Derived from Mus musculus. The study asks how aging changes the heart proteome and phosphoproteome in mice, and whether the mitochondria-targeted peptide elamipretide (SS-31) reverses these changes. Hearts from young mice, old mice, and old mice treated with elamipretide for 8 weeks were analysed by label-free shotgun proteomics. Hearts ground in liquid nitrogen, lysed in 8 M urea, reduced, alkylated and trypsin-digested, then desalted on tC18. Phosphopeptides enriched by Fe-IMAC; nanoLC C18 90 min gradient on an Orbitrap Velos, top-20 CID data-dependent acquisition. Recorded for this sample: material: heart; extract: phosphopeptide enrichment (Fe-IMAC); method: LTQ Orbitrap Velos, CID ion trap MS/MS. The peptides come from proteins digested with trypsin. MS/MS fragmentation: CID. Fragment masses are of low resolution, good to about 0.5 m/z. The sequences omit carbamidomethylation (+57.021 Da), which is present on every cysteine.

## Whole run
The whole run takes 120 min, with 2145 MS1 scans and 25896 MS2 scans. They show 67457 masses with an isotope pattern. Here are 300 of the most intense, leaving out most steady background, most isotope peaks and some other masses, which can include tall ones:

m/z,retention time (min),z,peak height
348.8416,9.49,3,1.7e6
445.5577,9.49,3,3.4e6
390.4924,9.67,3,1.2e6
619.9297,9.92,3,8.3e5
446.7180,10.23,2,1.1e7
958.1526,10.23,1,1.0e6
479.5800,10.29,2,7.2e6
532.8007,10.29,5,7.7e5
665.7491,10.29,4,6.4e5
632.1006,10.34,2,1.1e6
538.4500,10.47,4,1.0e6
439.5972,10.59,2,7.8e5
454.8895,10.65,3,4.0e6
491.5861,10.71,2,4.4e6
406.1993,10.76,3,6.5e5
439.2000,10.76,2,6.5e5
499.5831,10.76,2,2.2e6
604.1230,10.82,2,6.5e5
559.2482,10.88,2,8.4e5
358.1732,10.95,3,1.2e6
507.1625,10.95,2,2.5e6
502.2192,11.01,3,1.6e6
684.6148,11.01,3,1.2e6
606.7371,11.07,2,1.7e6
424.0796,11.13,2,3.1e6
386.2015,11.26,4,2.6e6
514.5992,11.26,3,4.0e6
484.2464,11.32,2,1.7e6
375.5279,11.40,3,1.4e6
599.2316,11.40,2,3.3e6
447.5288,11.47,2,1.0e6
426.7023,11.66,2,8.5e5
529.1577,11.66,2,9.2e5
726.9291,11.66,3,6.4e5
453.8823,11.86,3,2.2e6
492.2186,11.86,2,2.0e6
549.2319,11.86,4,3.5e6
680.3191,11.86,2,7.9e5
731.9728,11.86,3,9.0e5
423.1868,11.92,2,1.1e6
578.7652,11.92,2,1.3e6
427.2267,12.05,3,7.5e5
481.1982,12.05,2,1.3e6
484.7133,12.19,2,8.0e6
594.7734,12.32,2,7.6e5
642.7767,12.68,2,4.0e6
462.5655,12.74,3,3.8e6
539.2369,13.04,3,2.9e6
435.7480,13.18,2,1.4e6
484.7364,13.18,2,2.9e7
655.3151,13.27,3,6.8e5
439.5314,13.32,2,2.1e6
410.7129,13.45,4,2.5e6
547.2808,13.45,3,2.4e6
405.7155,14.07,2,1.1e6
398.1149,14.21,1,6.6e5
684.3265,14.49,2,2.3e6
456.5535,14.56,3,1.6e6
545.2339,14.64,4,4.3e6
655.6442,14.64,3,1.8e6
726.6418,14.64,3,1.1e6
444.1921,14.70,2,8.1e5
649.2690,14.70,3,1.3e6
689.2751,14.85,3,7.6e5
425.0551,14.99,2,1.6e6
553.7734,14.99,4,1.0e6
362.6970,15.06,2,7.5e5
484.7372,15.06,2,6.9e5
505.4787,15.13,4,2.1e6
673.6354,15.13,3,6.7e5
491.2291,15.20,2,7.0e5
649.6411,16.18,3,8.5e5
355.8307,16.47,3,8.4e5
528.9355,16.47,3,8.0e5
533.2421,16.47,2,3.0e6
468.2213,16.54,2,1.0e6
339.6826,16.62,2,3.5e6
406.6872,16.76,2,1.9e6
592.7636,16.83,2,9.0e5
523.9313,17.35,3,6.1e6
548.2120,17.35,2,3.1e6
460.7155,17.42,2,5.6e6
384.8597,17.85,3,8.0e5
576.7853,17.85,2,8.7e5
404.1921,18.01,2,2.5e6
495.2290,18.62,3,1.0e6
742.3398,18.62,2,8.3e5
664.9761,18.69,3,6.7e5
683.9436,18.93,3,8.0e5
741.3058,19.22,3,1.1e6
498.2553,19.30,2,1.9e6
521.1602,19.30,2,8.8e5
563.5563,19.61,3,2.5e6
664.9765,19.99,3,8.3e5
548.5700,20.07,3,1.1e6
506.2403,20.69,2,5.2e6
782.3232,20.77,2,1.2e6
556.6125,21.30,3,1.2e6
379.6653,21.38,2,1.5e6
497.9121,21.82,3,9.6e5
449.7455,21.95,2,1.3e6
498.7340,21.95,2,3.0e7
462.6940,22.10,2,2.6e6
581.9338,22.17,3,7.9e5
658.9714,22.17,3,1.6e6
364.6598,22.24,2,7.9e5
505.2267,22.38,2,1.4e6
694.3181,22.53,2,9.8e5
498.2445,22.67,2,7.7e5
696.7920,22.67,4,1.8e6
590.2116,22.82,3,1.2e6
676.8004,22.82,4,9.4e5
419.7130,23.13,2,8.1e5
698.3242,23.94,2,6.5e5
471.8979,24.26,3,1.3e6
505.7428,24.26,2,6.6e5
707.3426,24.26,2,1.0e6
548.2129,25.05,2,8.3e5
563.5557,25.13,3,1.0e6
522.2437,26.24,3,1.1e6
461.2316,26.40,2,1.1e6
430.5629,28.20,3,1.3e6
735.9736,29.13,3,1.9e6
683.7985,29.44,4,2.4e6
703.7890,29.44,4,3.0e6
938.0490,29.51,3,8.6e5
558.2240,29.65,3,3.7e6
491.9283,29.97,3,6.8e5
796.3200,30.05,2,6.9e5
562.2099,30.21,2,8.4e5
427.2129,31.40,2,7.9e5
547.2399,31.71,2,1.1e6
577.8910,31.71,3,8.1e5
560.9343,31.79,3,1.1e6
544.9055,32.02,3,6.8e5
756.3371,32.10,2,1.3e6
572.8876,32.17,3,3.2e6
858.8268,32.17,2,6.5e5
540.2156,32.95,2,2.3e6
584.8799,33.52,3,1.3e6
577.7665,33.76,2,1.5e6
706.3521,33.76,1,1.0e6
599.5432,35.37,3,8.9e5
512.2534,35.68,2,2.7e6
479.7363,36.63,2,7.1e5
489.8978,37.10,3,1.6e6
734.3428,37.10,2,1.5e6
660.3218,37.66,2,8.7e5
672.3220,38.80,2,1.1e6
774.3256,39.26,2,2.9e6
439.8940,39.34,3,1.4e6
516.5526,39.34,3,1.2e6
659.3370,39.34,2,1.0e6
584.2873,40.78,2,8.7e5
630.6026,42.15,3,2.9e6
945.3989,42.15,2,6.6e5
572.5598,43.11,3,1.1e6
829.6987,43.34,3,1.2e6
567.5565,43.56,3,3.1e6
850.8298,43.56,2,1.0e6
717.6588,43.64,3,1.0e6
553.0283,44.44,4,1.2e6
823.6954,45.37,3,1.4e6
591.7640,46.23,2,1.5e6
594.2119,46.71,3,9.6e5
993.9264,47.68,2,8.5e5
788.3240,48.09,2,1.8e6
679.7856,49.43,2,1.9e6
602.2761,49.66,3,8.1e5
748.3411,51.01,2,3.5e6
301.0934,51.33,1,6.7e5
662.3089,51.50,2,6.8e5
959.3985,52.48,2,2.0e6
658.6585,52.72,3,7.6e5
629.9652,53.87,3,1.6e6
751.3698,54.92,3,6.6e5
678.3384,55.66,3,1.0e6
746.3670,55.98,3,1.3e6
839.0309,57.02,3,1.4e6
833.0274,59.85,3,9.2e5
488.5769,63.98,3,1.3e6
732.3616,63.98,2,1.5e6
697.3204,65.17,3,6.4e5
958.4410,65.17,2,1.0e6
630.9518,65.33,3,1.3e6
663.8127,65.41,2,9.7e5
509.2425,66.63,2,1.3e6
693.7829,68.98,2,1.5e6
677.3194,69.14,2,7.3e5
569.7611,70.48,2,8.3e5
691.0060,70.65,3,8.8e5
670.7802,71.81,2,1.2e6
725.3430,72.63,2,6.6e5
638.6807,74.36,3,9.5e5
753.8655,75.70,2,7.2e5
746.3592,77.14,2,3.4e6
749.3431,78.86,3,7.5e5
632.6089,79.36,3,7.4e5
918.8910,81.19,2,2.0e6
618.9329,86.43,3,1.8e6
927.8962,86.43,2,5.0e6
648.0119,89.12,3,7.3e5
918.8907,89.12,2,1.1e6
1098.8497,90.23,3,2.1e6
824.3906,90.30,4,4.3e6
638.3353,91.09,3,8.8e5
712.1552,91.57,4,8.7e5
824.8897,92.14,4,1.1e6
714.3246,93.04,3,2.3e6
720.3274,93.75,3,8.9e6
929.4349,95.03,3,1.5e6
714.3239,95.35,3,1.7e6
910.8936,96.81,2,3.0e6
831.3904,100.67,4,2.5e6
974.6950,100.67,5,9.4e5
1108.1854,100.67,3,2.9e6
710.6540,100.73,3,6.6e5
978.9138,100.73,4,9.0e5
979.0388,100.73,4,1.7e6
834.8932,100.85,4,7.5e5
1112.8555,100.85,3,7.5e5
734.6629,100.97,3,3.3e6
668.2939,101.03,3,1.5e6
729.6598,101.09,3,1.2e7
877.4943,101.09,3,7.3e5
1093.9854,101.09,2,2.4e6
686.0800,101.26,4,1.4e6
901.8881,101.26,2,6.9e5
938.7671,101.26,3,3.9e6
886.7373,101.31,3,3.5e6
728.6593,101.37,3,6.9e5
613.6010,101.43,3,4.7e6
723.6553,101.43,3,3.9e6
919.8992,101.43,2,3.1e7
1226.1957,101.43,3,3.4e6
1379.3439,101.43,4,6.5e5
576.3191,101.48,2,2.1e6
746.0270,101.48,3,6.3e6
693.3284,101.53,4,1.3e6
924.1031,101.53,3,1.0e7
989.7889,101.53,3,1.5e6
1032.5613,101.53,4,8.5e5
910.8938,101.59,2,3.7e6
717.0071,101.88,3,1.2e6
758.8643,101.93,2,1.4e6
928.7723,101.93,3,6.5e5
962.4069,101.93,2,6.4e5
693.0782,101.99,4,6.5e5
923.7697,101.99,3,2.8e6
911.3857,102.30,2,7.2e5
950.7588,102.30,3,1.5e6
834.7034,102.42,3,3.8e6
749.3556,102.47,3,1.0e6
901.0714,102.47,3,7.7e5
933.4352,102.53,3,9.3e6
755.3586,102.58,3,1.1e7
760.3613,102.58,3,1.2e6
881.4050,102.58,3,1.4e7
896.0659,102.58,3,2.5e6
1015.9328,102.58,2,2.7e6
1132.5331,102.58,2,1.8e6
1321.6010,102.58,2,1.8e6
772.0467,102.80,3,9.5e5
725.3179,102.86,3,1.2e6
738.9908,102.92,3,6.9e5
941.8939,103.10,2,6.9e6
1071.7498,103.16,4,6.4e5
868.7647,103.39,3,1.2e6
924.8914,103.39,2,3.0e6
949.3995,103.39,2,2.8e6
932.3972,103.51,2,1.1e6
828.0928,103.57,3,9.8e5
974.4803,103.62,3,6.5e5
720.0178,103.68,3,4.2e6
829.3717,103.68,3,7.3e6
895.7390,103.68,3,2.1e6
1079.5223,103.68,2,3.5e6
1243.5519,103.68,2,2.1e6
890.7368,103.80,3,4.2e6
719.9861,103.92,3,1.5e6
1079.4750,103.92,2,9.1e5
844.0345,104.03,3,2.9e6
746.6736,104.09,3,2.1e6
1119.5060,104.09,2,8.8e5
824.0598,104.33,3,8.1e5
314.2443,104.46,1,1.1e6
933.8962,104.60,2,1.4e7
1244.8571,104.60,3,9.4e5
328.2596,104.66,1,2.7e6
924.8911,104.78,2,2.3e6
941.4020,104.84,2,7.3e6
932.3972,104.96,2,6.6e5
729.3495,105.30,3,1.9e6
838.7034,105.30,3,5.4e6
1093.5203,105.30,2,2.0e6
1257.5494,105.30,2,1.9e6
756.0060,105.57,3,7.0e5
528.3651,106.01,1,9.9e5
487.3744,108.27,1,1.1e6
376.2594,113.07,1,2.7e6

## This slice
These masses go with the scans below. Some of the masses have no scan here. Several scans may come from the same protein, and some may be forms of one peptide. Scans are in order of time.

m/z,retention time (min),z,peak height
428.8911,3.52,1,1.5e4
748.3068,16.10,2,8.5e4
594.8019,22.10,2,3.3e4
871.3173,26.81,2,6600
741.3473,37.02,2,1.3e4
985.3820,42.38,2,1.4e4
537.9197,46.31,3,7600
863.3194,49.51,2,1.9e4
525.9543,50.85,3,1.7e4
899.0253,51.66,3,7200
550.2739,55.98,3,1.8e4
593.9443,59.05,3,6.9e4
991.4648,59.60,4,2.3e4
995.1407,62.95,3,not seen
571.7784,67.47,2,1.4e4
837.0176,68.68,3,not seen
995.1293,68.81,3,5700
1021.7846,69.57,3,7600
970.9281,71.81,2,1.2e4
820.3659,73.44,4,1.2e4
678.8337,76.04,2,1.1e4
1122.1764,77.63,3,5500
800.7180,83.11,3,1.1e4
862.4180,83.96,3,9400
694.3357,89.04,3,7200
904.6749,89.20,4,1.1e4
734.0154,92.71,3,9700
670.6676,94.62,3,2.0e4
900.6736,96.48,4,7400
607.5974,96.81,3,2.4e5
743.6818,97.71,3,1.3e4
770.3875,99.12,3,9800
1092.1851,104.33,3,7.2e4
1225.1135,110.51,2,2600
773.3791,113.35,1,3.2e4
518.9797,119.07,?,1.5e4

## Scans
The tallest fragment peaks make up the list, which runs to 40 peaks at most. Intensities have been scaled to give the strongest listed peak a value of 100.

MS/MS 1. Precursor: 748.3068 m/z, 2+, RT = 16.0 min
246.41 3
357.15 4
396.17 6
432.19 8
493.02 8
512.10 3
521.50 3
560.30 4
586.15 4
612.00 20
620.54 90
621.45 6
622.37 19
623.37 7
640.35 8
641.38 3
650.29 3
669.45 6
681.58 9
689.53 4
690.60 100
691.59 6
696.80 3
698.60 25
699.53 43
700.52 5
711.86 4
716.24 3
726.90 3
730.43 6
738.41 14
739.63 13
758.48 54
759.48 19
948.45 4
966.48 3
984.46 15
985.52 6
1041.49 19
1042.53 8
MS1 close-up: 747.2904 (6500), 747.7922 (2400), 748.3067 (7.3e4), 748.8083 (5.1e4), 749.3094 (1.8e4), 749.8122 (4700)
Rank 1: ASS(ph)EGPEPTQGEAR, leaning; else AS(ph)SEGPEPTQGEAR, doubtful
These differ only in where the modification sits.
Peak identities for the first candidate: {"y4": 432.19, "b5": 512.10, "y5": 560.30, "y12-H3PO4++": 620.54, "b7-H3PO4": 640.35, "b7-H3PO4 isotope": 641.38, "y12++": 669.45, "parent-H3PO4++": 699.53, "b7": 738.41, "y7": 758.48, "y7 isotope": 759.48, "y9": 984.46, "y9 isotope": 985.52, "y10": 1041.49, "y10 isotope": 1042.53}

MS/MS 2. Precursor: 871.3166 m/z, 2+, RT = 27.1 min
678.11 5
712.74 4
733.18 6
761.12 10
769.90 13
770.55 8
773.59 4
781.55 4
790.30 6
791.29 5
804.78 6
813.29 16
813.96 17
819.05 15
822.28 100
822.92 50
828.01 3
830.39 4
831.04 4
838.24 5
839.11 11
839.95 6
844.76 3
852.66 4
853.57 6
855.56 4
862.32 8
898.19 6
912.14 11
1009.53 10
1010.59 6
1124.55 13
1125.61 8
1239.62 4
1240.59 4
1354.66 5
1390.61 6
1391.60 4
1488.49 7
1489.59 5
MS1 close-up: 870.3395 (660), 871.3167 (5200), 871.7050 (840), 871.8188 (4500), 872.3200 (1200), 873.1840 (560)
Rank 1: RPPPAM(ox)DDLDDDS(ph)DS, confident
Peak identities: {"y6": 733.18, "b14-H3PO4++": 769.90, "b7": 781.55, "b14++": 819.05, "parent-H3PO4++": 822.28, "parent-H2O++": 862.32, "b9": 1009.53, "b9 isotope": 1010.59, "b10": 1124.55, "b10 isotope": 1125.61, "b11": 1239.62, "b12": 1354.66, "y13-H3PO4": 1390.61, "y13": 1488.49, "y13 isotope": 1489.59}

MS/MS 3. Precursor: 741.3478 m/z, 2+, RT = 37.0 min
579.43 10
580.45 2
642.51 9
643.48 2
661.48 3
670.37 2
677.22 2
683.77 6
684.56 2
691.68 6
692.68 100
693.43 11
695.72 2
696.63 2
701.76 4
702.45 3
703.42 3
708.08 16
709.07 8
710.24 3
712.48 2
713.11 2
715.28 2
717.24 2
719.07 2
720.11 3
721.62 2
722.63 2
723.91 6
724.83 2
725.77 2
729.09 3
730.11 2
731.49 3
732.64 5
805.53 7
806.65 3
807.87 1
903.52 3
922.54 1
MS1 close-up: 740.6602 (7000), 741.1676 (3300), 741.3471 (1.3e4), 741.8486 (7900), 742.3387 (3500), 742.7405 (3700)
Rank 1: (pyro)-QERLS(ph)PEPVAHR, tentative
Peak identities: {"y5 or b5-H3PO4": 579.43, "parent-H3PO4++": 692.68, "b7": 903.52}

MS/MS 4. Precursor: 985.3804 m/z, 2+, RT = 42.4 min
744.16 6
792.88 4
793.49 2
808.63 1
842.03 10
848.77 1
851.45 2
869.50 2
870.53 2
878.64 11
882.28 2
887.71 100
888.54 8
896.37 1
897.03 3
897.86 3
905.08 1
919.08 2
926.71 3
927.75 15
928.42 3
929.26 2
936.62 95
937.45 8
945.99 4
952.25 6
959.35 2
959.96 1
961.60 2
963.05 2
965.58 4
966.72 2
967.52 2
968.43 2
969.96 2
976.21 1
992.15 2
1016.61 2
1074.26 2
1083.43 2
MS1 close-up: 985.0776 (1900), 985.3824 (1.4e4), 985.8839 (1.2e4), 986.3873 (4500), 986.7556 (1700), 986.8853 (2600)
Rank 1: TGEPDEEEGTFRS(ph)S(ph)IR, doubtful; else TGEPDEEEGT(ph)FRSS(ph)IR, doubtful; else TGEPDEEEGT(ph)FRS(ph)SIR, doubtful
These differ only in where the modification sits.
Peak identities for the first candidate: {"y13++ or b14++": 842.03, "y7-H3PO4": 928.42, "y7-H3PO4 isotope": 929.26, "parent-H3PO4++": 936.62}

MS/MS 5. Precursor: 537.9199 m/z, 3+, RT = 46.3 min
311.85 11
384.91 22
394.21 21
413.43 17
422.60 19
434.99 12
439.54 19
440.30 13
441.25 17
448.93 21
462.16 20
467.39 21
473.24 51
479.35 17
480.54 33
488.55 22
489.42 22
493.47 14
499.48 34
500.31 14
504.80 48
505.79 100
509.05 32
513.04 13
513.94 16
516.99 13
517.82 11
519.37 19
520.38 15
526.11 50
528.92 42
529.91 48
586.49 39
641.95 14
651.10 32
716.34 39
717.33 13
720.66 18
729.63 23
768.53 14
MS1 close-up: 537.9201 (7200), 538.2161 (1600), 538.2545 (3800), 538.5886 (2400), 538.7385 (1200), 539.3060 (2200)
Rank 1: GPSLKGDLGASS(ph)PSMK, leaning; else GPSLKGDLGAS(ph)SPSMK, doubtful
These differ only in where the modification sits.
Peak identities for the first candidate: {"b8++": 384.91, "y7++": 394.21, "b9++": 413.43, "y8++": 422.60, "b10++": 448.93, "y4": 462.16, "y9++": 479.35, "y6": 716.34, "y6 isotope": 717.33, "y14++": 729.63, "b8": 768.53}

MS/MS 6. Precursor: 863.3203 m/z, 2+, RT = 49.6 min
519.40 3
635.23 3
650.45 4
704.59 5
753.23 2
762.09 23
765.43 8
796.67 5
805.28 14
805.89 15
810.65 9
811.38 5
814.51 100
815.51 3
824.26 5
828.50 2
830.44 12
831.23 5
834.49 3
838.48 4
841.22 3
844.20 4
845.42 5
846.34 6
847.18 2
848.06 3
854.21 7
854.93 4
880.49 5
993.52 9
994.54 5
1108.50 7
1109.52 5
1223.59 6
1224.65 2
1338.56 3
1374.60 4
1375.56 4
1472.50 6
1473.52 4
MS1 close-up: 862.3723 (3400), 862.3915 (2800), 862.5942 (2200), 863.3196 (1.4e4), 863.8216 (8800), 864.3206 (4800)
Rank 1: none found

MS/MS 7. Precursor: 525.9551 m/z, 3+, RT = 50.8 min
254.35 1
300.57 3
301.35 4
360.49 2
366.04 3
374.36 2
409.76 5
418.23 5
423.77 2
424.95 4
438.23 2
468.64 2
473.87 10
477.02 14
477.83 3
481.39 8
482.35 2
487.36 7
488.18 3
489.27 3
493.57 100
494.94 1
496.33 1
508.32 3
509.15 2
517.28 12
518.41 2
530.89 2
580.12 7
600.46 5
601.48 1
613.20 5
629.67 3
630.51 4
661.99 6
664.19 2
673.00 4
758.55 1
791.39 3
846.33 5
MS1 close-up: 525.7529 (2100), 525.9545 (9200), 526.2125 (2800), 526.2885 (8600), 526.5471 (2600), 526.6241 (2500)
Rank 1: no reliable match

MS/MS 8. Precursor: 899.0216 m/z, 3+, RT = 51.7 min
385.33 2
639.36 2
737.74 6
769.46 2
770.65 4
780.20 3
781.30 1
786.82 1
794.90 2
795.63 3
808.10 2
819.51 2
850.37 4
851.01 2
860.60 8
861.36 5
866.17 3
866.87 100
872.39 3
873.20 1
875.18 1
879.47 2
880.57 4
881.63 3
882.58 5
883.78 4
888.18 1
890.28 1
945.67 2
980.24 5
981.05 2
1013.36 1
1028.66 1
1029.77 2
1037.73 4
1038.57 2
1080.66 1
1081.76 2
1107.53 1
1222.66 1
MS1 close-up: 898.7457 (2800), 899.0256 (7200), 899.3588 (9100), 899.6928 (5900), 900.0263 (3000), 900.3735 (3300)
Rank 1: (pyro)-QKFHDS(ph)EGDDTEETEDYRQFR, fairly confident
Peak identities: {"y5++": 385.33, "b5": 639.36, "y5": 769.46, "y12++": 794.90, "y15++": 945.67, "y16-H3PO4++": 980.24, "y17-H3PO4++": 1037.73}

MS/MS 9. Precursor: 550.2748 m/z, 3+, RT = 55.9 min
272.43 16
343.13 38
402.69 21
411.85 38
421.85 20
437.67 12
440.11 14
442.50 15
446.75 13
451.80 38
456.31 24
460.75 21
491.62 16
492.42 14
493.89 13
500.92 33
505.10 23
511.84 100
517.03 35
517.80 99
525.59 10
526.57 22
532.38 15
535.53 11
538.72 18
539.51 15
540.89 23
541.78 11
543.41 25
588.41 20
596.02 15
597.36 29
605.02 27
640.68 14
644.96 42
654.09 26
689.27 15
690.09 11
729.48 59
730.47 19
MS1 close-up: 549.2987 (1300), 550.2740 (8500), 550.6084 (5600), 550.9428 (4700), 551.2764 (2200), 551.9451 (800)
Rank 1: TRSPS(ph)PTLGESLAPR, tentative; else TRS(ph)PSPTLGESLAPR, doubtful
These differ only in where the modification sits.
Peak identities for the first candidate: {"y2 or y5++": 272.43, "y3": 343.13, "b8-H3PO4++": 411.85, "y8++": 421.85, "b4": 442.50, "b8-H2O++": 451.80, "y4": 456.31, "b8++": 460.75, "b10-H3PO4++": 505.10, "parent-H3PO4+++": 517.80, "y5": 543.41, "b11++": 597.36, "b13-H3PO4++": 640.68, "b12++": 654.09, "y7": 729.48, "y7 isotope": 730.47}

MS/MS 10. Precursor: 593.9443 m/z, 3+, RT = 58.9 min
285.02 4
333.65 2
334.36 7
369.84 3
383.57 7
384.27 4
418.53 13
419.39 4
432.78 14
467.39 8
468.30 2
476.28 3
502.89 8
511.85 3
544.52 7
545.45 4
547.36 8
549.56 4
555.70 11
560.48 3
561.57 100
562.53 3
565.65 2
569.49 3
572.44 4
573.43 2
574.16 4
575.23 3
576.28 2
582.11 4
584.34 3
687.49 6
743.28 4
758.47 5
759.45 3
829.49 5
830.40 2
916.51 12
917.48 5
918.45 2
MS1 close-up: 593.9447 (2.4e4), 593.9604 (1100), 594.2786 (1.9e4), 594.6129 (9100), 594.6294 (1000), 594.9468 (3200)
Rank 1: GRRES(ph)VVSAADYFSR, confident
Peak identities: {"b6-H3PO4++": 334.36, "b7++": 432.78, "b8++": 476.28, "b9-H2O++": 502.89, "b9++": 511.85, "b10++": 547.36, "b11-H3PO4++": 555.70, "parent-H3PO4+++": 561.57, "y4": 572.44, "y5": 687.49, "y6": 758.47, "y6 isotope": 759.45, "y7": 829.49, "y7 isotope": 830.40, "y8": 916.51, "y8 isotope": 917.48}

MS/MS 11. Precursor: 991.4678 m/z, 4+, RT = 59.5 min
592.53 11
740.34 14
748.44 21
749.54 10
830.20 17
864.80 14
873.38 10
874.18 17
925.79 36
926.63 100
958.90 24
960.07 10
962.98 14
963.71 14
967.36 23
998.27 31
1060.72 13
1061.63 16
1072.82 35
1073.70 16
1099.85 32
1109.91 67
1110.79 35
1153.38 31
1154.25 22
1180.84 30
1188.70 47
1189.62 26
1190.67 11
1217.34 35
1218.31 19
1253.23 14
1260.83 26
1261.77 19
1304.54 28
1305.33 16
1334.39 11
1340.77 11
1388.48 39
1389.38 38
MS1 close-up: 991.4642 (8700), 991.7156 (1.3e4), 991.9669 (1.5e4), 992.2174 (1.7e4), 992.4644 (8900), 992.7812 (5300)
Rank 1: KSSSTQEPSQQPASSGASPLSASEGPES(ph)PGSSRPSVAGLR, leaning; else KSSSTQEPSQQPASSGASPLSAS(ph)EGPESPGSSRPSVAGLR, doubtful; else KSSSTQEPSQQPASSGASPLS(ph)ASEGPESPGSSRPSVAGLR, doubtful
These differ only in where the modification sits.
Peak identities for the first candidate: {"y12++": 592.53, "b7": 748.44, "b7 isotope": 749.54, "b17++": 830.20, "b18++": 873.38, "y29+++ or y18++": 925.79, "parent-H3PO4++++": 967.36, "y33+++": 1072.82, "y22++": 1109.91, "y23++": 1153.38, "y24++ or b11": 1188.70, "y25++": 1217.34, "y26++": 1260.83, "y27++": 1304.54, "y29++": 1388.48}

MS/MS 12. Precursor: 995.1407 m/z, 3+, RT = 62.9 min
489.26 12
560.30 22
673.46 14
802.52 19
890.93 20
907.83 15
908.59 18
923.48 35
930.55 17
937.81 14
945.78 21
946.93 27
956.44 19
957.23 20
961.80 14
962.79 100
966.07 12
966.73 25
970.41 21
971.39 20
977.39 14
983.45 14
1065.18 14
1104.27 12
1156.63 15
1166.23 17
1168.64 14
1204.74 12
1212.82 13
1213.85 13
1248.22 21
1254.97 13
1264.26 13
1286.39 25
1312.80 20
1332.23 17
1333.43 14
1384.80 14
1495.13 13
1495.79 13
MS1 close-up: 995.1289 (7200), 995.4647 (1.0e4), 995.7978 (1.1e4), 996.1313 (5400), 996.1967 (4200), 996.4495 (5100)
Rank 1: SEPVSVQKPTVTSVCSES(ph)AQELAEGQR, tentative; else SEPVSVQKPTVTSVCS(ph)ESAQELAEGQR, doubtful; else SEPVSVQKPTVTS(ph)VCSESAQELAEGQR, doubtful; else S(ph)EPVSVQKPTVTSVCSESAQELAEGQR, doubtful
These differ only in where the modification sits.
Peak identities for the first candidate: {"y4": 489.26, "y5": 560.30, "y6": 673.46, "y7": 802.52, "y24+++ or y25-H3PO4+++": 890.93, "b17++": 908.59, "y25+++": 923.48, "y8": 930.55, "parent-H3PO4+++": 962.79, "y17++": 966.07, "y19++": 1065.18, "y10": 1168.64, "b22++": 1212.82, "b23++": 1248.22, "y23++": 1286.39, "b24++": 1312.80, "b25-H2O++": 1332.23}

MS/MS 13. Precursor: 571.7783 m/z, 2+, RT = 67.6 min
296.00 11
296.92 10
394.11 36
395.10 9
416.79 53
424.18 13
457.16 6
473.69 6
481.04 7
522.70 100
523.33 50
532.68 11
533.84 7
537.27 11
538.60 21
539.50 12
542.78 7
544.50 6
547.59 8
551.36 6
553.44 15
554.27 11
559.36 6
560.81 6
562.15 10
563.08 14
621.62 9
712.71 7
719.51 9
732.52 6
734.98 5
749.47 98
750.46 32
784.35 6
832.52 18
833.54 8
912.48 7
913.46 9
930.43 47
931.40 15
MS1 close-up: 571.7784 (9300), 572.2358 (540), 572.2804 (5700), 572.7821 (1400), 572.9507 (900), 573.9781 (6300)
Rank 1: VLT(ph)PDLYNK, confident
Peak identities: {"b3": 394.11, "b3 isotope": 395.10, "y7-H3PO4++": 416.79, "y3": 424.18, "parent-H3PO4++": 522.70, "y4": 537.27, "parent-H2O++": 563.08, "b6": 719.51, "y6": 749.47, "y6 isotope": 750.46, "b7-H3PO4": 784.35, "y7-H3PO4": 832.52, "y7-H3PO4 isotope": 833.54, "y7-H2O": 912.48, "y7-NH3": 913.46, "y7": 930.43, "y7 isotope": 931.40}

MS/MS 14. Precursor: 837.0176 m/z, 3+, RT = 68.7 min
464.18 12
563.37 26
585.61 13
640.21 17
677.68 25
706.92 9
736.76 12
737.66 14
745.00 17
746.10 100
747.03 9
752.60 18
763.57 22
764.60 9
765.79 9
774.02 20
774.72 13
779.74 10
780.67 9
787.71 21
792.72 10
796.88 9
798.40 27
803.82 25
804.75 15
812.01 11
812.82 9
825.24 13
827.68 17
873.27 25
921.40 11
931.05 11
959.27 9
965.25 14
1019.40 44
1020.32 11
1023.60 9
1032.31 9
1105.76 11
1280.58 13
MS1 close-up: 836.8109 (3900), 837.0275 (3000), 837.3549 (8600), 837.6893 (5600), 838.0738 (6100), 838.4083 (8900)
Rank 1: AS(ph)SSRSS(ph)PVPIDDDTASIVSSDR, doubtful; else ASS(ph)SRSS(ph)PVPIDDDTASIVSSDR, doubtful; else ASSS(ph)RSS(ph)PVPIDDDTASIVSSDR, doubtful; else ASSSRS(ph)S(ph)PVPIDDDTASIVSSDR, doubtful
These differ only in where the modification sits.
Peak identities for the first candidate: {"y4": 464.18, "y5": 563.37, "y14++": 746.10, "y7": 763.57, "y7 isotope": 764.60, "b14++": 787.71, "b9-H3PO4": 921.40, "b9": 1019.40, "b9 isotope": 1020.32, "b19++": 1023.60, "y12": 1280.58}

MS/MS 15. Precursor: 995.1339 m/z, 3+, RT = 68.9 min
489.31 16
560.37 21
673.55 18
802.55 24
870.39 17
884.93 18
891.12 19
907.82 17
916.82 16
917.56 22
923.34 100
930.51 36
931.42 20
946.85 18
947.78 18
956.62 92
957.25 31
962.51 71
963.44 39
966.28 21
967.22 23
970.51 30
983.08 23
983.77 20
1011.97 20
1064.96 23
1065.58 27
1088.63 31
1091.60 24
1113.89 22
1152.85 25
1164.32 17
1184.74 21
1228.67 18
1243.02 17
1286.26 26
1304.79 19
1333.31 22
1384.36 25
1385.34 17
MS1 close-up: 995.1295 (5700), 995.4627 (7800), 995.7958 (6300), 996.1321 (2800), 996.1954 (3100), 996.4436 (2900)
Rank 1: SEPVSVQKPTVTS(ph)VCSESAQELAEGQR, tentative; else SEPVSVQKPTVT(ph)SVCSESAQELAEGQR, doubtful; else SEPVSVQKPTVTSVCS(ph)ESAQELAEGQR, doubtful; else SEPVS(ph)VQKPTVTSVCSESAQELAEGQR, doubtful
These differ only in where the modification sits.
Peak identities for the first candidate: {"y4": 489.31, "y5": 560.37, "y6": 673.55, "y7": 802.55, "y24+++": 891.12, "y25+++": 923.34, "y8": 930.51, "y8 isotope": 931.42, "parent-H3PO4+++": 962.51, "y17++ or y26+++": 966.28, "b18-H2O++": 983.08, "y19++": 1064.96, "y10": 1088.63, "b20++": 1091.60, "b11": 1152.85, "y22++": 1243.02, "y23++": 1286.26, "y12": 1304.79, "y25++": 1384.36}

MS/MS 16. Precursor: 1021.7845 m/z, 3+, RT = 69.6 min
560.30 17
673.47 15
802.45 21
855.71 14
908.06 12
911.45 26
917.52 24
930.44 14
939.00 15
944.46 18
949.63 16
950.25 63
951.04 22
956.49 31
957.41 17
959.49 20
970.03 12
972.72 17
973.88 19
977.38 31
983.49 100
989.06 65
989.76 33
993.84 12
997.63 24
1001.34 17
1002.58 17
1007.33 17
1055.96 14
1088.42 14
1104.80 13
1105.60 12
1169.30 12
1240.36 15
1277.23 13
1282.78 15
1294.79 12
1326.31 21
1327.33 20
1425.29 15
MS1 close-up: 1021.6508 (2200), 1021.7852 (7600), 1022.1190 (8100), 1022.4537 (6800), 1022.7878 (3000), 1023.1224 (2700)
Rank 1: SEPVSVQKPTVTS(ph)VCS(ph)ESAQELAEGQR, doubtful; else SEPVSVQKPTVT(ph)SVCS(ph)ESAQELAEGQR, doubtful; else SEPVSVQKPTVT(ph)S(ph)VCSESAQELAEGQR, doubtful; else SEPVSVQKPT(ph)VTSVCS(ph)ESAQELAEGQR, doubtful
These differ only in where the modification sits.
Peak identities for the first candidate: {"y5": 560.30, "y6": 673.47, "y7": 802.45, "y22+++ or b8": 855.71, "y8": 930.44, "y25+++": 950.25, "y16++": 956.49, "y9": 1001.34, "y10": 1088.42, "y19++": 1104.80, "y20++": 1169.30, "y23-H3PO4++": 1277.23, "y22++": 1282.78, "y23++": 1326.31}

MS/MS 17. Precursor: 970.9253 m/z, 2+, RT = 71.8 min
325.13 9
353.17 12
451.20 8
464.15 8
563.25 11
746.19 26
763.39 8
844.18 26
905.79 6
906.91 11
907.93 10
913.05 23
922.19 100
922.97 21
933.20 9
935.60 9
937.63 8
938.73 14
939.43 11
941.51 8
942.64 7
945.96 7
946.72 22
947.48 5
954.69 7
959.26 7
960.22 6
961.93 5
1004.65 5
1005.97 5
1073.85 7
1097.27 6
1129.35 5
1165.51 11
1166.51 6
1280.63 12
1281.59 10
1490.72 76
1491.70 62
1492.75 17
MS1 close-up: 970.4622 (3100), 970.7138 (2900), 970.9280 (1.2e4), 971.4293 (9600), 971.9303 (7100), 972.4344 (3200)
Rank 1: SS(ph)PVPIDDDTASIVSSDR, leaning; else S(ph)SPVPIDDDTASIVSSDR, doubtful
These differ only in where the modification sits.
Peak identities for the first candidate: {"b4-H3PO4": 353.17, "b4": 451.20, "y4": 464.15, "y5": 563.25, "y14++": 746.19, "y7": 763.39, "y16++": 844.18, "parent-H3PO4++": 922.19, "y9": 935.60, "parent-H2O++": 961.93, "y11": 1165.51, "y11 isotope": 1166.51, "b13-H3PO4 or y12": 1280.63, "y14": 1490.72, "y14 isotope": 1491.70}

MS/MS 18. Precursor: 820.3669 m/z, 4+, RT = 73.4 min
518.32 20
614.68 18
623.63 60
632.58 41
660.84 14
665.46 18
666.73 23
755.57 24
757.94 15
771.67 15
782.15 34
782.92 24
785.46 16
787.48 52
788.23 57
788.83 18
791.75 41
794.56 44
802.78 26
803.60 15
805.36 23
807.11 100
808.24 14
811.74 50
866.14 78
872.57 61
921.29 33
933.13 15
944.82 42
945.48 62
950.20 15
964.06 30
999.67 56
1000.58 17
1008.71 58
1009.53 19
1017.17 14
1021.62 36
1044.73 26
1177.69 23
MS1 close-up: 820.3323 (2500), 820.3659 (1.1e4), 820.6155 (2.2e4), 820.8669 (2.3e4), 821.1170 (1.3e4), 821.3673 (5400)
Rank 1: HRSNSFSDEREFS(ph)APSTPTGTLEFAGGDAK, doubtful; else HRSNSFS(ph)DEREFSAPSTPTGTLEFAGGDAK, doubtful; else HRSNS(ph)FSDEREFSAPSTPTGTLEFAGGDAK, doubtful; else HRS(ph)NSFSDEREFSAPSTPTGTLEFAGGDAK, doubtful
These differ only in where the modification sits.
Peak identities for the first candidate: {"y6": 518.32, "y13++": 632.58, "y7": 665.46, "b20+++": 757.94, "y8": 794.56, "b24+++": 921.29, "b25+++": 944.82, "b26+++": 964.06, "b17++ or y10": 1008.71, "b21-H2O++": 1177.69}

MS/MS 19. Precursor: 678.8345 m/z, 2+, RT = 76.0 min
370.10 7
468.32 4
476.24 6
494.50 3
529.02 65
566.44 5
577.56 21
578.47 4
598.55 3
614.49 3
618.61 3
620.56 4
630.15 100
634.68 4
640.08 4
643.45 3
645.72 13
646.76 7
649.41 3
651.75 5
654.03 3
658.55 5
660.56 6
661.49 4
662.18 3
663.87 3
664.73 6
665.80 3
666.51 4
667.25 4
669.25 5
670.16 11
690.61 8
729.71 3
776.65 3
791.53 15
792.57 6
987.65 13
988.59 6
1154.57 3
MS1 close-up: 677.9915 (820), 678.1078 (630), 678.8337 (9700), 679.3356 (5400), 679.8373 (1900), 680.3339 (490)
Rank 1: AMS(ph)PVTITTISR, confident
Peak identities: {"b3": 370.10, "b5-H3PO4": 468.32, "y4": 476.24, "y9++": 494.50, "y10-H3PO4++": 529.02, "b5": 566.44, "y5": 577.56, "y5 isotope": 578.47, "parent-H3PO4++": 630.15, "y11++": 643.45, "b6-H2O": 649.41, "b6": 667.25, "parent-H2O++": 670.16, "y6": 690.61, "y7": 791.53, "y7 isotope": 792.57, "y9": 987.65, "y9 isotope": 988.59}

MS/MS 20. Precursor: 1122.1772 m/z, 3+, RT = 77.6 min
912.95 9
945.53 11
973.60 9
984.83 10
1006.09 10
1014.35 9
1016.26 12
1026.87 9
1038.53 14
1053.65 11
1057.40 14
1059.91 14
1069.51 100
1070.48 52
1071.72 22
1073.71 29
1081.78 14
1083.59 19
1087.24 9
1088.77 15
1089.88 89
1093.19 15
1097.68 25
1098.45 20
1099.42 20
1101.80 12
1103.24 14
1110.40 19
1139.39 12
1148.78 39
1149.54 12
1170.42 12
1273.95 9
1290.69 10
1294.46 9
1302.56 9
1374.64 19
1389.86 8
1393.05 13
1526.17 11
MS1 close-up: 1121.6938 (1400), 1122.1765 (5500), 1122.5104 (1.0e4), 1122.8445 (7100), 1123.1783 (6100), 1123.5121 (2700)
Rank 1: ALETMAEQTTDVVHS(ph)PSTDTTPGPDTEAALAK, tentative; else ALETMAEQTTDVVHSPS(ph)TDTTPGPDTEAALAK, doubtful; else ALETMAEQTTDVVHSPST(ph)DTTPGPDTEAALAK, doubtful
These differ only in where the modification sits.
Peak identities for the first candidate: {"y11": 1069.51, "y11 isotope": 1070.48, "parent-H3PO4+++": 1089.88, "b21++": 1148.78, "y12": 1170.42, "b24++": 1273.95, "b12": 1290.69, "y26++": 1374.64, "y29++": 1526.17}

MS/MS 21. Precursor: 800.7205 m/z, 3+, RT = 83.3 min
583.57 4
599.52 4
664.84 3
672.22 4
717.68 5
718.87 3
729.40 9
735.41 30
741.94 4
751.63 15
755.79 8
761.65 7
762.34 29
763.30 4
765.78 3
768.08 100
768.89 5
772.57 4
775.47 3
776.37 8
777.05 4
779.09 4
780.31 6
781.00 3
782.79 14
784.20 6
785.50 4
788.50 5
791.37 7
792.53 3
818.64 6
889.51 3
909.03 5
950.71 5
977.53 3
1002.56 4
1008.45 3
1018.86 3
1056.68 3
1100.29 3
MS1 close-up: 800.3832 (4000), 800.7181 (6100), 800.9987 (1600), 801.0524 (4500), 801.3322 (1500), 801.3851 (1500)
Rank 1: TVIRLPSGS(ph)GPAS(ph)PTTGSAVDIR as its M+1 isotope, doubtful; else TVIRLPS(ph)GSGPAS(ph)PTTGSAVDIR as its M+1 isotope, doubtful
These differ only in where the modification sits.
Peak identities for the first candidate: {"parent-H3PO4+++": 768.08, "b15-H2O++ or b15-NH3++": 782.79, "y15++": 788.50, "b15++": 791.37, "y18++": 909.03}

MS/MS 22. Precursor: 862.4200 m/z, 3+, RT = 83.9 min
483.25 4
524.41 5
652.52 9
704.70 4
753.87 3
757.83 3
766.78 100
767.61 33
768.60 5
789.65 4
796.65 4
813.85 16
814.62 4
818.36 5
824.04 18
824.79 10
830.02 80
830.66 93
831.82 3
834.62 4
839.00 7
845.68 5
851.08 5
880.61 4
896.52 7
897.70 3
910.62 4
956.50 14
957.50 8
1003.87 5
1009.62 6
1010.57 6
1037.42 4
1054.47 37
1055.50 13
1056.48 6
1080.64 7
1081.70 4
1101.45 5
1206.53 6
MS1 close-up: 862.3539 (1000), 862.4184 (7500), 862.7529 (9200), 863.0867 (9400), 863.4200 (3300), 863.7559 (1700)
Rank 1: RQES(ph)GSSLEPPSGLALEDGAHVLR, doubtful; else RQESGS(ph)SLEPPSGLALEDGAHVLR, doubtful; else RQESGSS(ph)LEPPSGLALEDGAHVLR, doubtful
These differ only in where the modification sits.
Peak identities for the first candidate: {"b4-H3PO4": 483.25, "y4": 524.41, "y6": 652.52, "b14-H3PO4++": 704.70, "y15++ or b22+++": 766.78, "b16-H3PO4++": 796.65, "parent-H3PO4+++": 830.02, "b16++": 845.68, "y8": 896.52, "y8 isotope": 897.70, "b9-H3PO4": 956.50, "b9-H3PO4 isotope": 957.50, "y9": 1009.62, "b9": 1054.47, "b9 isotope": 1055.50, "y10": 1080.64, "y10 isotope": 1081.70}

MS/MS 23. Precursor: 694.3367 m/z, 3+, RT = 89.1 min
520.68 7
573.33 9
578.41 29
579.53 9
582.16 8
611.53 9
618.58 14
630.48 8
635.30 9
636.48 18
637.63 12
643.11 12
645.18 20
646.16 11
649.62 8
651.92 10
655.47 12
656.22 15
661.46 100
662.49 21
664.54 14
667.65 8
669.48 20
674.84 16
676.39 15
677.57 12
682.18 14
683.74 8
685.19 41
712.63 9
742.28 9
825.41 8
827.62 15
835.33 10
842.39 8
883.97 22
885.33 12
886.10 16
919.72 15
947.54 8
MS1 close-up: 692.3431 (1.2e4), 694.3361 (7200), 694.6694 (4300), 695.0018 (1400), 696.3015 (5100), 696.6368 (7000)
Rank 1: IGACRIS(ph)MADVDLNVAAPK, fairly confident
Peak identities: {"b9++": 520.68, "b10++": 578.41, "b12-H3PO4++": 636.48, "parent-H3PO4+++": 661.46, "b12++": 685.19, "y7": 712.63, "y8": 827.62, "b16++": 883.97, "b17++": 919.72}

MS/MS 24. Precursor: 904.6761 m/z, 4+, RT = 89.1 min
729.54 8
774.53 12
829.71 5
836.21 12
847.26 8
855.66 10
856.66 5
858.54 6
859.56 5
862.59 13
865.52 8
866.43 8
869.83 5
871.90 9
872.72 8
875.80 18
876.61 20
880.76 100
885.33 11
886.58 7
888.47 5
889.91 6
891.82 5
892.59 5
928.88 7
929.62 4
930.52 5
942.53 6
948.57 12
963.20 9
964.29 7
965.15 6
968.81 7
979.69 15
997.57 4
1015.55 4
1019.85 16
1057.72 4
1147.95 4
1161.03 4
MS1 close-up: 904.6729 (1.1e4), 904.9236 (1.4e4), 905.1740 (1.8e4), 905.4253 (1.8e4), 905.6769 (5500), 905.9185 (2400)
Rank 1: VAEFNNVTPLSEEEVTSVKDM(ox)S(ph)PSAETEAPLAK, leaning; else VAEFNNVTPLSEEEVTSVKDM(ox)SPS(ph)AETEAPLAK, doubtful; else VAEFNNVTPLSEEEVTS(ph)VKDM(ox)SPSAETEAPLAK, doubtful
These differ only in where the modification sits.
Peak identities for the first candidate: {"y7": 729.54, "b7": 774.53, "y15++": 836.21, "y16++": 885.33, "y9": 929.62, "y18++": 979.69}

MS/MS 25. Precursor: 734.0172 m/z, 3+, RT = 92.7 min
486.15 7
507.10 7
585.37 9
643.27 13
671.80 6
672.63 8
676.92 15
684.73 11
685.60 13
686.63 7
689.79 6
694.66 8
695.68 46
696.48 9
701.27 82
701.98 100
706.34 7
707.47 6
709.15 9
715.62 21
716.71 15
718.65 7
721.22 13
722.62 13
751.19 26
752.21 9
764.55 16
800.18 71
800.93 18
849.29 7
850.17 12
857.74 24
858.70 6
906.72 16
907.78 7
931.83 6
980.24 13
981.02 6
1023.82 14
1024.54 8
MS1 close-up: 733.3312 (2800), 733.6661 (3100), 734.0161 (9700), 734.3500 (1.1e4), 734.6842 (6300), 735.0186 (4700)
Rank 1: GPSFNVASPESDFGVS(ph)LKGPK, fairly confident; else GPSFNVASPES(ph)DFGVSLKGPK, doubtful; else GPSFNVAS(ph)PESDFGVSLKGPK, doubtful
These differ only in where the modification sits.
Peak identities for the first candidate: {"b5-NH3": 486.15, "y13-H3PO4++": 671.80, "parent-H3PO4+++": 701.27, "y6 or y20-H2O+++": 709.15, "y14-H3PO4++": 715.62, "y13++": 721.22, "y15-H3PO4++": 751.19, "y14++": 764.55, "y15++": 800.18, "y16++": 849.29, "y17++": 906.72, "y18++": 980.24, "y19++": 1023.82}

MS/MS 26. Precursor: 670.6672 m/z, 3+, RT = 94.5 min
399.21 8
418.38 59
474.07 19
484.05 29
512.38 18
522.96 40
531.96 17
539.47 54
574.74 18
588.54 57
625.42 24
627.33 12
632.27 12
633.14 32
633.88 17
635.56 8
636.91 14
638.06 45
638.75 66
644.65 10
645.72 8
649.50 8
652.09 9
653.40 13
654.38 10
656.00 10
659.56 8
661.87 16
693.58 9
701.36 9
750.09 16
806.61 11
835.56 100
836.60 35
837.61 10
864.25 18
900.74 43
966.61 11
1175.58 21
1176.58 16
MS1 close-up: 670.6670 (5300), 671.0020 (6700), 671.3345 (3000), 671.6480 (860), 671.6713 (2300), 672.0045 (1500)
Rank 1: LPPRVDS(ph)AQMPLILDQH, confident
Peak identities: {"y3": 399.21, "y7++": 418.38, "b9-H3PO4++": 474.07, "y8++": 484.05, "y4": 512.38, "b9++": 522.96, "b10-H3PO4++": 539.47, "b10++": 588.54, "y5": 625.42, "y16+++": 633.14, "b11++": 636.91, "parent-H3PO4+++": 638.06, "b12-H3PO4++": 644.65, "b12++": 693.58, "b13-H3PO4++": 701.36, "b13++": 750.09, "b14++": 806.61, "y7": 835.56, "y7 isotope": 836.60, "b15++": 864.25, "y15++": 900.74, "y8": 966.61, "b10": 1175.58, "b10 isotope": 1176.58}

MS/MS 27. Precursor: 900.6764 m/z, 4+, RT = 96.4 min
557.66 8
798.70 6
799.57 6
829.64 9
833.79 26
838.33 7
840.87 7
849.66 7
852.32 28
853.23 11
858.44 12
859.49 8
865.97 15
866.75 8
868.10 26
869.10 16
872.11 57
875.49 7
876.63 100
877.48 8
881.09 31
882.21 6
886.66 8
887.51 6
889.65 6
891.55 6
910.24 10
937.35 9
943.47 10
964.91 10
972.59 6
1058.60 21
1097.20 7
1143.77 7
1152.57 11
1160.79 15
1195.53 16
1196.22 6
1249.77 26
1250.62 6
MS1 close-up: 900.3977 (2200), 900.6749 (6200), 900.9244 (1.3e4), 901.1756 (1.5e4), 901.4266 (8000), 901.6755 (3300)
Rank 1: VAEFNNVTPLSEEEVTSVKDMS(ph)PSAETEAPLAK, tentative; else VAEFNNVTPLS(ph)EEEVTSVKDMSPSAETEAPLAK, doubtful; else VAEFNNVTPLSEEEVTSVKDMSPS(ph)AETEAPLAK, doubtful; else VAEFNNVT(ph)PLSEEEVTSVKDMSPSAETEAPLAK, doubtful
These differ only in where the modification sits.
Peak identities for the first candidate: {"y8": 858.44, "y8 isotope": 859.49, "b8": 875.49, "parent-H3PO4++++": 876.63, "b9": 972.59, "b21++": 1160.79, "b22-H3PO4++": 1195.53}

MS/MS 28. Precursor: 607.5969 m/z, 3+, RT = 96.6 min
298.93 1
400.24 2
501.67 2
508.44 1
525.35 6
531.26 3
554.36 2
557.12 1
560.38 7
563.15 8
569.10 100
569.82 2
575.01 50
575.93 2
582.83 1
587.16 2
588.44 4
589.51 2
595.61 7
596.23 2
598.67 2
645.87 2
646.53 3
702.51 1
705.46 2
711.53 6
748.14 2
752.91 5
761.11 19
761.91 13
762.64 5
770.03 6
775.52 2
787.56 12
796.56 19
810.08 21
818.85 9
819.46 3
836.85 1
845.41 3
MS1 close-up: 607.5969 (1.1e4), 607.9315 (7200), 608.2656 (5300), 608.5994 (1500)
Rank 1: no reliable match

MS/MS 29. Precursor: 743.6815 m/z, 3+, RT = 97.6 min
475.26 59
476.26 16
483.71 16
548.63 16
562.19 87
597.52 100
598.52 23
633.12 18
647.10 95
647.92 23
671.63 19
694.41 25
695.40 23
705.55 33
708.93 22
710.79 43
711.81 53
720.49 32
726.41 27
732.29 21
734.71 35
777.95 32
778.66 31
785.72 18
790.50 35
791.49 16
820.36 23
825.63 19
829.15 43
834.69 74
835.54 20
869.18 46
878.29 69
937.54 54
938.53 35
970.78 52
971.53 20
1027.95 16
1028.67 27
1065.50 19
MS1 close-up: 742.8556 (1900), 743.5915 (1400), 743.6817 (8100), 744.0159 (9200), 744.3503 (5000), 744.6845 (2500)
Rank 1: RGT(ph)GGVDTAAVGAVFDISNADR, tentative; else RGTGGVDT(ph)AAVGAVFDISNADR, tentative
These differ only in where the modification sits.
Peak identities for the first candidate: {"y4": 475.26, "y4 isotope": 476.26, "b10++": 483.71, "b13-H3PO4++": 548.63, "y5 or b12++": 562.19, "b13++": 597.52, "b14++": 647.10, "b15-H3PO4++": 671.63, "y14-H2O++": 694.41, "b15++": 720.49, "b8-H3PO4": 726.41, "b16++": 777.95, "b17-H3PO4++": 785.72, "y7": 790.50, "y7 isotope": 791.49, "b17-H2O++": 825.63, "b18-H3PO4++": 829.15, "b17++": 834.69, "b18++": 878.29, "y8": 937.54, "y8 isotope": 938.53, "b20++": 970.78, "b21++ or y21-H2O++": 1027.95, "b11": 1065.50}

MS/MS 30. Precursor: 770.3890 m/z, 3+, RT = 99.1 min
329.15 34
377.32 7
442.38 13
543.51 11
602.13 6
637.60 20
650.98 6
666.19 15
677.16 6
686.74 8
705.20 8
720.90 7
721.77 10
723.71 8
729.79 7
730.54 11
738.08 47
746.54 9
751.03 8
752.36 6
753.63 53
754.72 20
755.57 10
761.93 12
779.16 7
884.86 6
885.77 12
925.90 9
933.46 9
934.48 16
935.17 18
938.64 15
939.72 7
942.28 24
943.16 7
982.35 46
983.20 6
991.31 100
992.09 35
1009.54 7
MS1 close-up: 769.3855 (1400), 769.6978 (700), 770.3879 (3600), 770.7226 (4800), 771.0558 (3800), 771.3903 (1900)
Rank 1: RISIVES(ph)CFGAAGQPLTIPGR, tentative; else RIS(ph)IVESCFGAAGQPLTIPGR, tentative
These differ only in where the modification sits.
Peak identities for the first candidate: {"y3": 329.15, "y7++": 377.32, "y4": 442.38, "y5": 543.51, "b11-H3PO4++": 602.13, "b12-H3PO4++": 637.60, "b11++": 650.98, "b13-H3PO4++": 666.19, "b12++": 686.74, "b14-H3PO4++": 729.79, "parent-H3PO4+++": 738.08, "y7": 753.63, "y7 isotope": 754.72, "b17-H3PO4++": 885.77, "b17++": 934.48, "y9": 938.64, "y9 isotope": 939.72, "b18-H3PO4++": 942.28, "b18-H2O++": 982.35, "b18++": 991.31, "y10": 1009.54}

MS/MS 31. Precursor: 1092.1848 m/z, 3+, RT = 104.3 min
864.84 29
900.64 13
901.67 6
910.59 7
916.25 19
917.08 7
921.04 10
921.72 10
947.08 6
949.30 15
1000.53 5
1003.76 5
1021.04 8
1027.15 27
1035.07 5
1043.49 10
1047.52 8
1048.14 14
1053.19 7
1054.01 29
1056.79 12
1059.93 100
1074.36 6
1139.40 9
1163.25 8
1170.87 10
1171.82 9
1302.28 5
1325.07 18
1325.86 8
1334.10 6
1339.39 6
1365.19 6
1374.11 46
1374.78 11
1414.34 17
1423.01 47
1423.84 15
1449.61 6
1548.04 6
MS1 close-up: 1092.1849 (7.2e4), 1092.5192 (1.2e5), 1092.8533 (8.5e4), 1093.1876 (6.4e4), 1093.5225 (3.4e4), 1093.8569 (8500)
Rank 1: ATEEPSGT(ph)GS(ph)DELIKSDQVNGVLVLSLLDK, doubtful; else ATEEPS(ph)GTGS(ph)DELIKSDQVNGVLVLSLLDK, doubtful; else ATEEPS(ph)GT(ph)GSDELIKSDQVNGVLVLSLLDK, doubtful; else ATEEPSGTGS(ph)DELIKS(ph)DQVNGVLVLSLLDK, doubtful
These differ only in where the modification sits.
Peak identities for the first candidate: {"y16++": 864.84, "y8": 900.64, "y8 isotope": 901.67, "y17++": 921.04, "y28+++": 1035.07, "b19++": 1053.19, "y10": 1056.79, "parent-H3PO4+++": 1059.93, "b22-H3PO4++": 1139.40, "y11": 1170.87, "y11 isotope": 1171.82, "y25++ or y26-H3PO4++": 1374.11, "y26++": 1423.01, "b14-H3PO4": 1449.61}

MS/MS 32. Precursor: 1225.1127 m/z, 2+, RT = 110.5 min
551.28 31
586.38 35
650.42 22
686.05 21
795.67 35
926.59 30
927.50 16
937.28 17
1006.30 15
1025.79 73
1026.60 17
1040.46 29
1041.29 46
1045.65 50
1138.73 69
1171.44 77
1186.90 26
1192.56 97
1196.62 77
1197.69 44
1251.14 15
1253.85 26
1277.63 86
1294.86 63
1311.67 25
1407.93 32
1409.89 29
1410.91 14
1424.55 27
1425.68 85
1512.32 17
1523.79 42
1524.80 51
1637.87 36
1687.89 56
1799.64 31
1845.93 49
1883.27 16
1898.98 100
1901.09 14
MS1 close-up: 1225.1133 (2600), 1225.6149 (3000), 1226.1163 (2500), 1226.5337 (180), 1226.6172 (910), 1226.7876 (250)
Rank 1: (fo)-SEVELVQIVIDGVNYLVDCEK, tentative
Peak identities: {"y4": 551.28, "b5": 586.38, "y5": 650.42, "b8 or y7": 926.59, "b9": 1025.79, "b9 isotope": 1026.60, "y8": 1040.46, "b10": 1138.73, "y10": 1196.62, "y10 isotope": 1197.69, "b11": 1253.85, "y11": 1311.67, "b13": 1409.89, "b13 isotope": 1410.91, "y12": 1424.55, "y13": 1523.79, "b17": 1898.98}

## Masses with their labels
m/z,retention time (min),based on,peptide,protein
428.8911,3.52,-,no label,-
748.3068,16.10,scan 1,ASS(ph)EGPEPTQGEAR (site uncertain),Cavin1
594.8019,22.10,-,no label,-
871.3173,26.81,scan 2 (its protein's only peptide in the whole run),RPPPAM(ox)DDLDDDS(ph)DS,Ptges3l (rests on one peptide)
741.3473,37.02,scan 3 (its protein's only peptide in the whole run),(pyro)-QERLS(ph)PEPVAHR (only a guess),"Snip1, if the peptide is right (rests on one peptide)"
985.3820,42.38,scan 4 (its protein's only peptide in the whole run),TGEPDEEEGTFRS(ph)S(ph)IR (only a guess),"Fxyd1, if the peptide is right (rests on one peptide)"
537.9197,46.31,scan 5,GPSLKGDLGASS(ph)PSMK (site uncertain),Ahnak
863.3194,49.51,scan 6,no label,-
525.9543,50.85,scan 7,no label,-
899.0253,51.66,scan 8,(pyro)-QKFHDS(ph)EGDDTEETEDYRQFR,Bclaf1
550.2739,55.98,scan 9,TRSPS(ph)PTLGESLAPR (site uncertain),Phldb1
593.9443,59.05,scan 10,GRRES(ph)VVSAADYFSR,Lrrfip2
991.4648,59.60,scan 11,KSSSTQEPSQQPASSGASPLSASEGPES(ph)PGSSRPSVAGLR (site uncertain),Pdlim5
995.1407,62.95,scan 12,SEPVSVQKPTVTSVCSES(ph)AQELAEGQR (only a guess),"Pdlim5, if the peptide is right"
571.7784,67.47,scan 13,VLT(ph)PDLYNK,Ckm
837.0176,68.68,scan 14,AS(ph)SSRSS(ph)PVPIDDDTASIVSSDR (only a guess),"Lrrfip2, if the peptide is right"
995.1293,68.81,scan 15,SEPVSVQKPTVTS(ph)VCSESAQELAEGQR (site uncertain),Pdlim5
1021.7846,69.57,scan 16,SEPVSVQKPTVTS(ph)VCS(ph)ESAQELAEGQR (only a guess),"Pdlim5, if the peptide is right"
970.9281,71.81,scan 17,SS(ph)PVPIDDDTASIVSSDR (site uncertain),Lrrfip2
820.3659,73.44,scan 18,HRSNSFSDEREFS(ph)APSTPTGTLEFAGGDAK (only a guess),"Ahnak, if the peptide is right"
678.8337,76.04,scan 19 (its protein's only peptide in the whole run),AMS(ph)PVTITTISR,Filip1 (rests on one peptide)
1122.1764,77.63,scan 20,ALETMAEQTTDVVHS(ph)PSTDTTPGPDTEAALAK (site uncertain),Map4
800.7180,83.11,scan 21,TVIRLPSGS(ph)GPAS(ph)PTTGSAVDIR as its M+1 isotope (only a guess),"Ahnak, if the peptide is right"
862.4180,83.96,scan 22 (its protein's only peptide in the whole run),RQES(ph)GSSLEPPSGLALEDGAHVLR (site uncertain),Trappc10 (rests on one peptide)
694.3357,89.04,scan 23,IGACRIS(ph)MADVDLNVAAPK,Ahnak
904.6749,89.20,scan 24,VAEFNNVTPLSEEEVTSVKDM(ox)S(ph)PSAETEAPLAK (site uncertain),Map4
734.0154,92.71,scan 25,GPSFNVASPESDFGVS(ph)LKGPK (site uncertain),Ahnak
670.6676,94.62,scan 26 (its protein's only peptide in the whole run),LPPRVDS(ph)AQMPLILDQH,Sgca (rests on one peptide)
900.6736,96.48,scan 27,VAEFNNVTPLSEEEVTSVKDMS(ph)PSAETEAPLAK (uncertain),"Map4, if the peptide is right"
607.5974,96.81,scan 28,no label,-
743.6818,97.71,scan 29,RGT(ph)GGVDTAAVGAVFDISNADR (site uncertain),Ckm
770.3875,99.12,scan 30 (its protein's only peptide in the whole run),RISIVES(ph)CFGAAGQPLTIPGR (site uncertain),Plekhf2 (rests on one peptide)
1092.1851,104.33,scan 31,ATEEPSGT(ph)GS(ph)DELIKSDQVNGVLVLSLLDK (only a guess),"Cavin1, if the peptide is right"
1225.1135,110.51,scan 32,(fo)-SEVELVQIVIDGVNYLVDCEK (only a guess),"Ckmt2, if the peptide is right"
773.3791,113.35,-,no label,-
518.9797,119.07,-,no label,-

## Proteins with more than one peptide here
- Scans 5, 23 and 25: 3 peptides of AHNAK nucleoprotein (Ahnak, E9Q616). These scans cover residues 570-588, 5088-5103 and 5318-5338 of its 5656 residues. Scans 18 and 21 may belong here too.
- Scans 10 and 17: 2 peptides of Leucine-rich repeat flightless-interacting protein 2 (Lrrfip2, A0A668KLE1). These scans cover residues 236-253 and 257-271 of its 722 residues. Scan 14 may belong here too.
- Scans 11 and 15: 2 peptides of ENH isoform 1e (Pdlim5, D9J302). These scans cover residues 90-116 and 328-367 of its 614 residues. Scans 12 and 16 may belong here too.
- Scans 13 and 29: 2 peptides of Creatine kinase M-type (Ckm, P07310). These scans cover residues 33-41 and 320-341 of its 381 residues.
- Scans 20 and 24: 2 peptides of Microtubule-associated protein 4 (Map4, P27546). These scans cover residues 240-271 and 496-528 of its 1125 residues. Scan 27 may belong here too.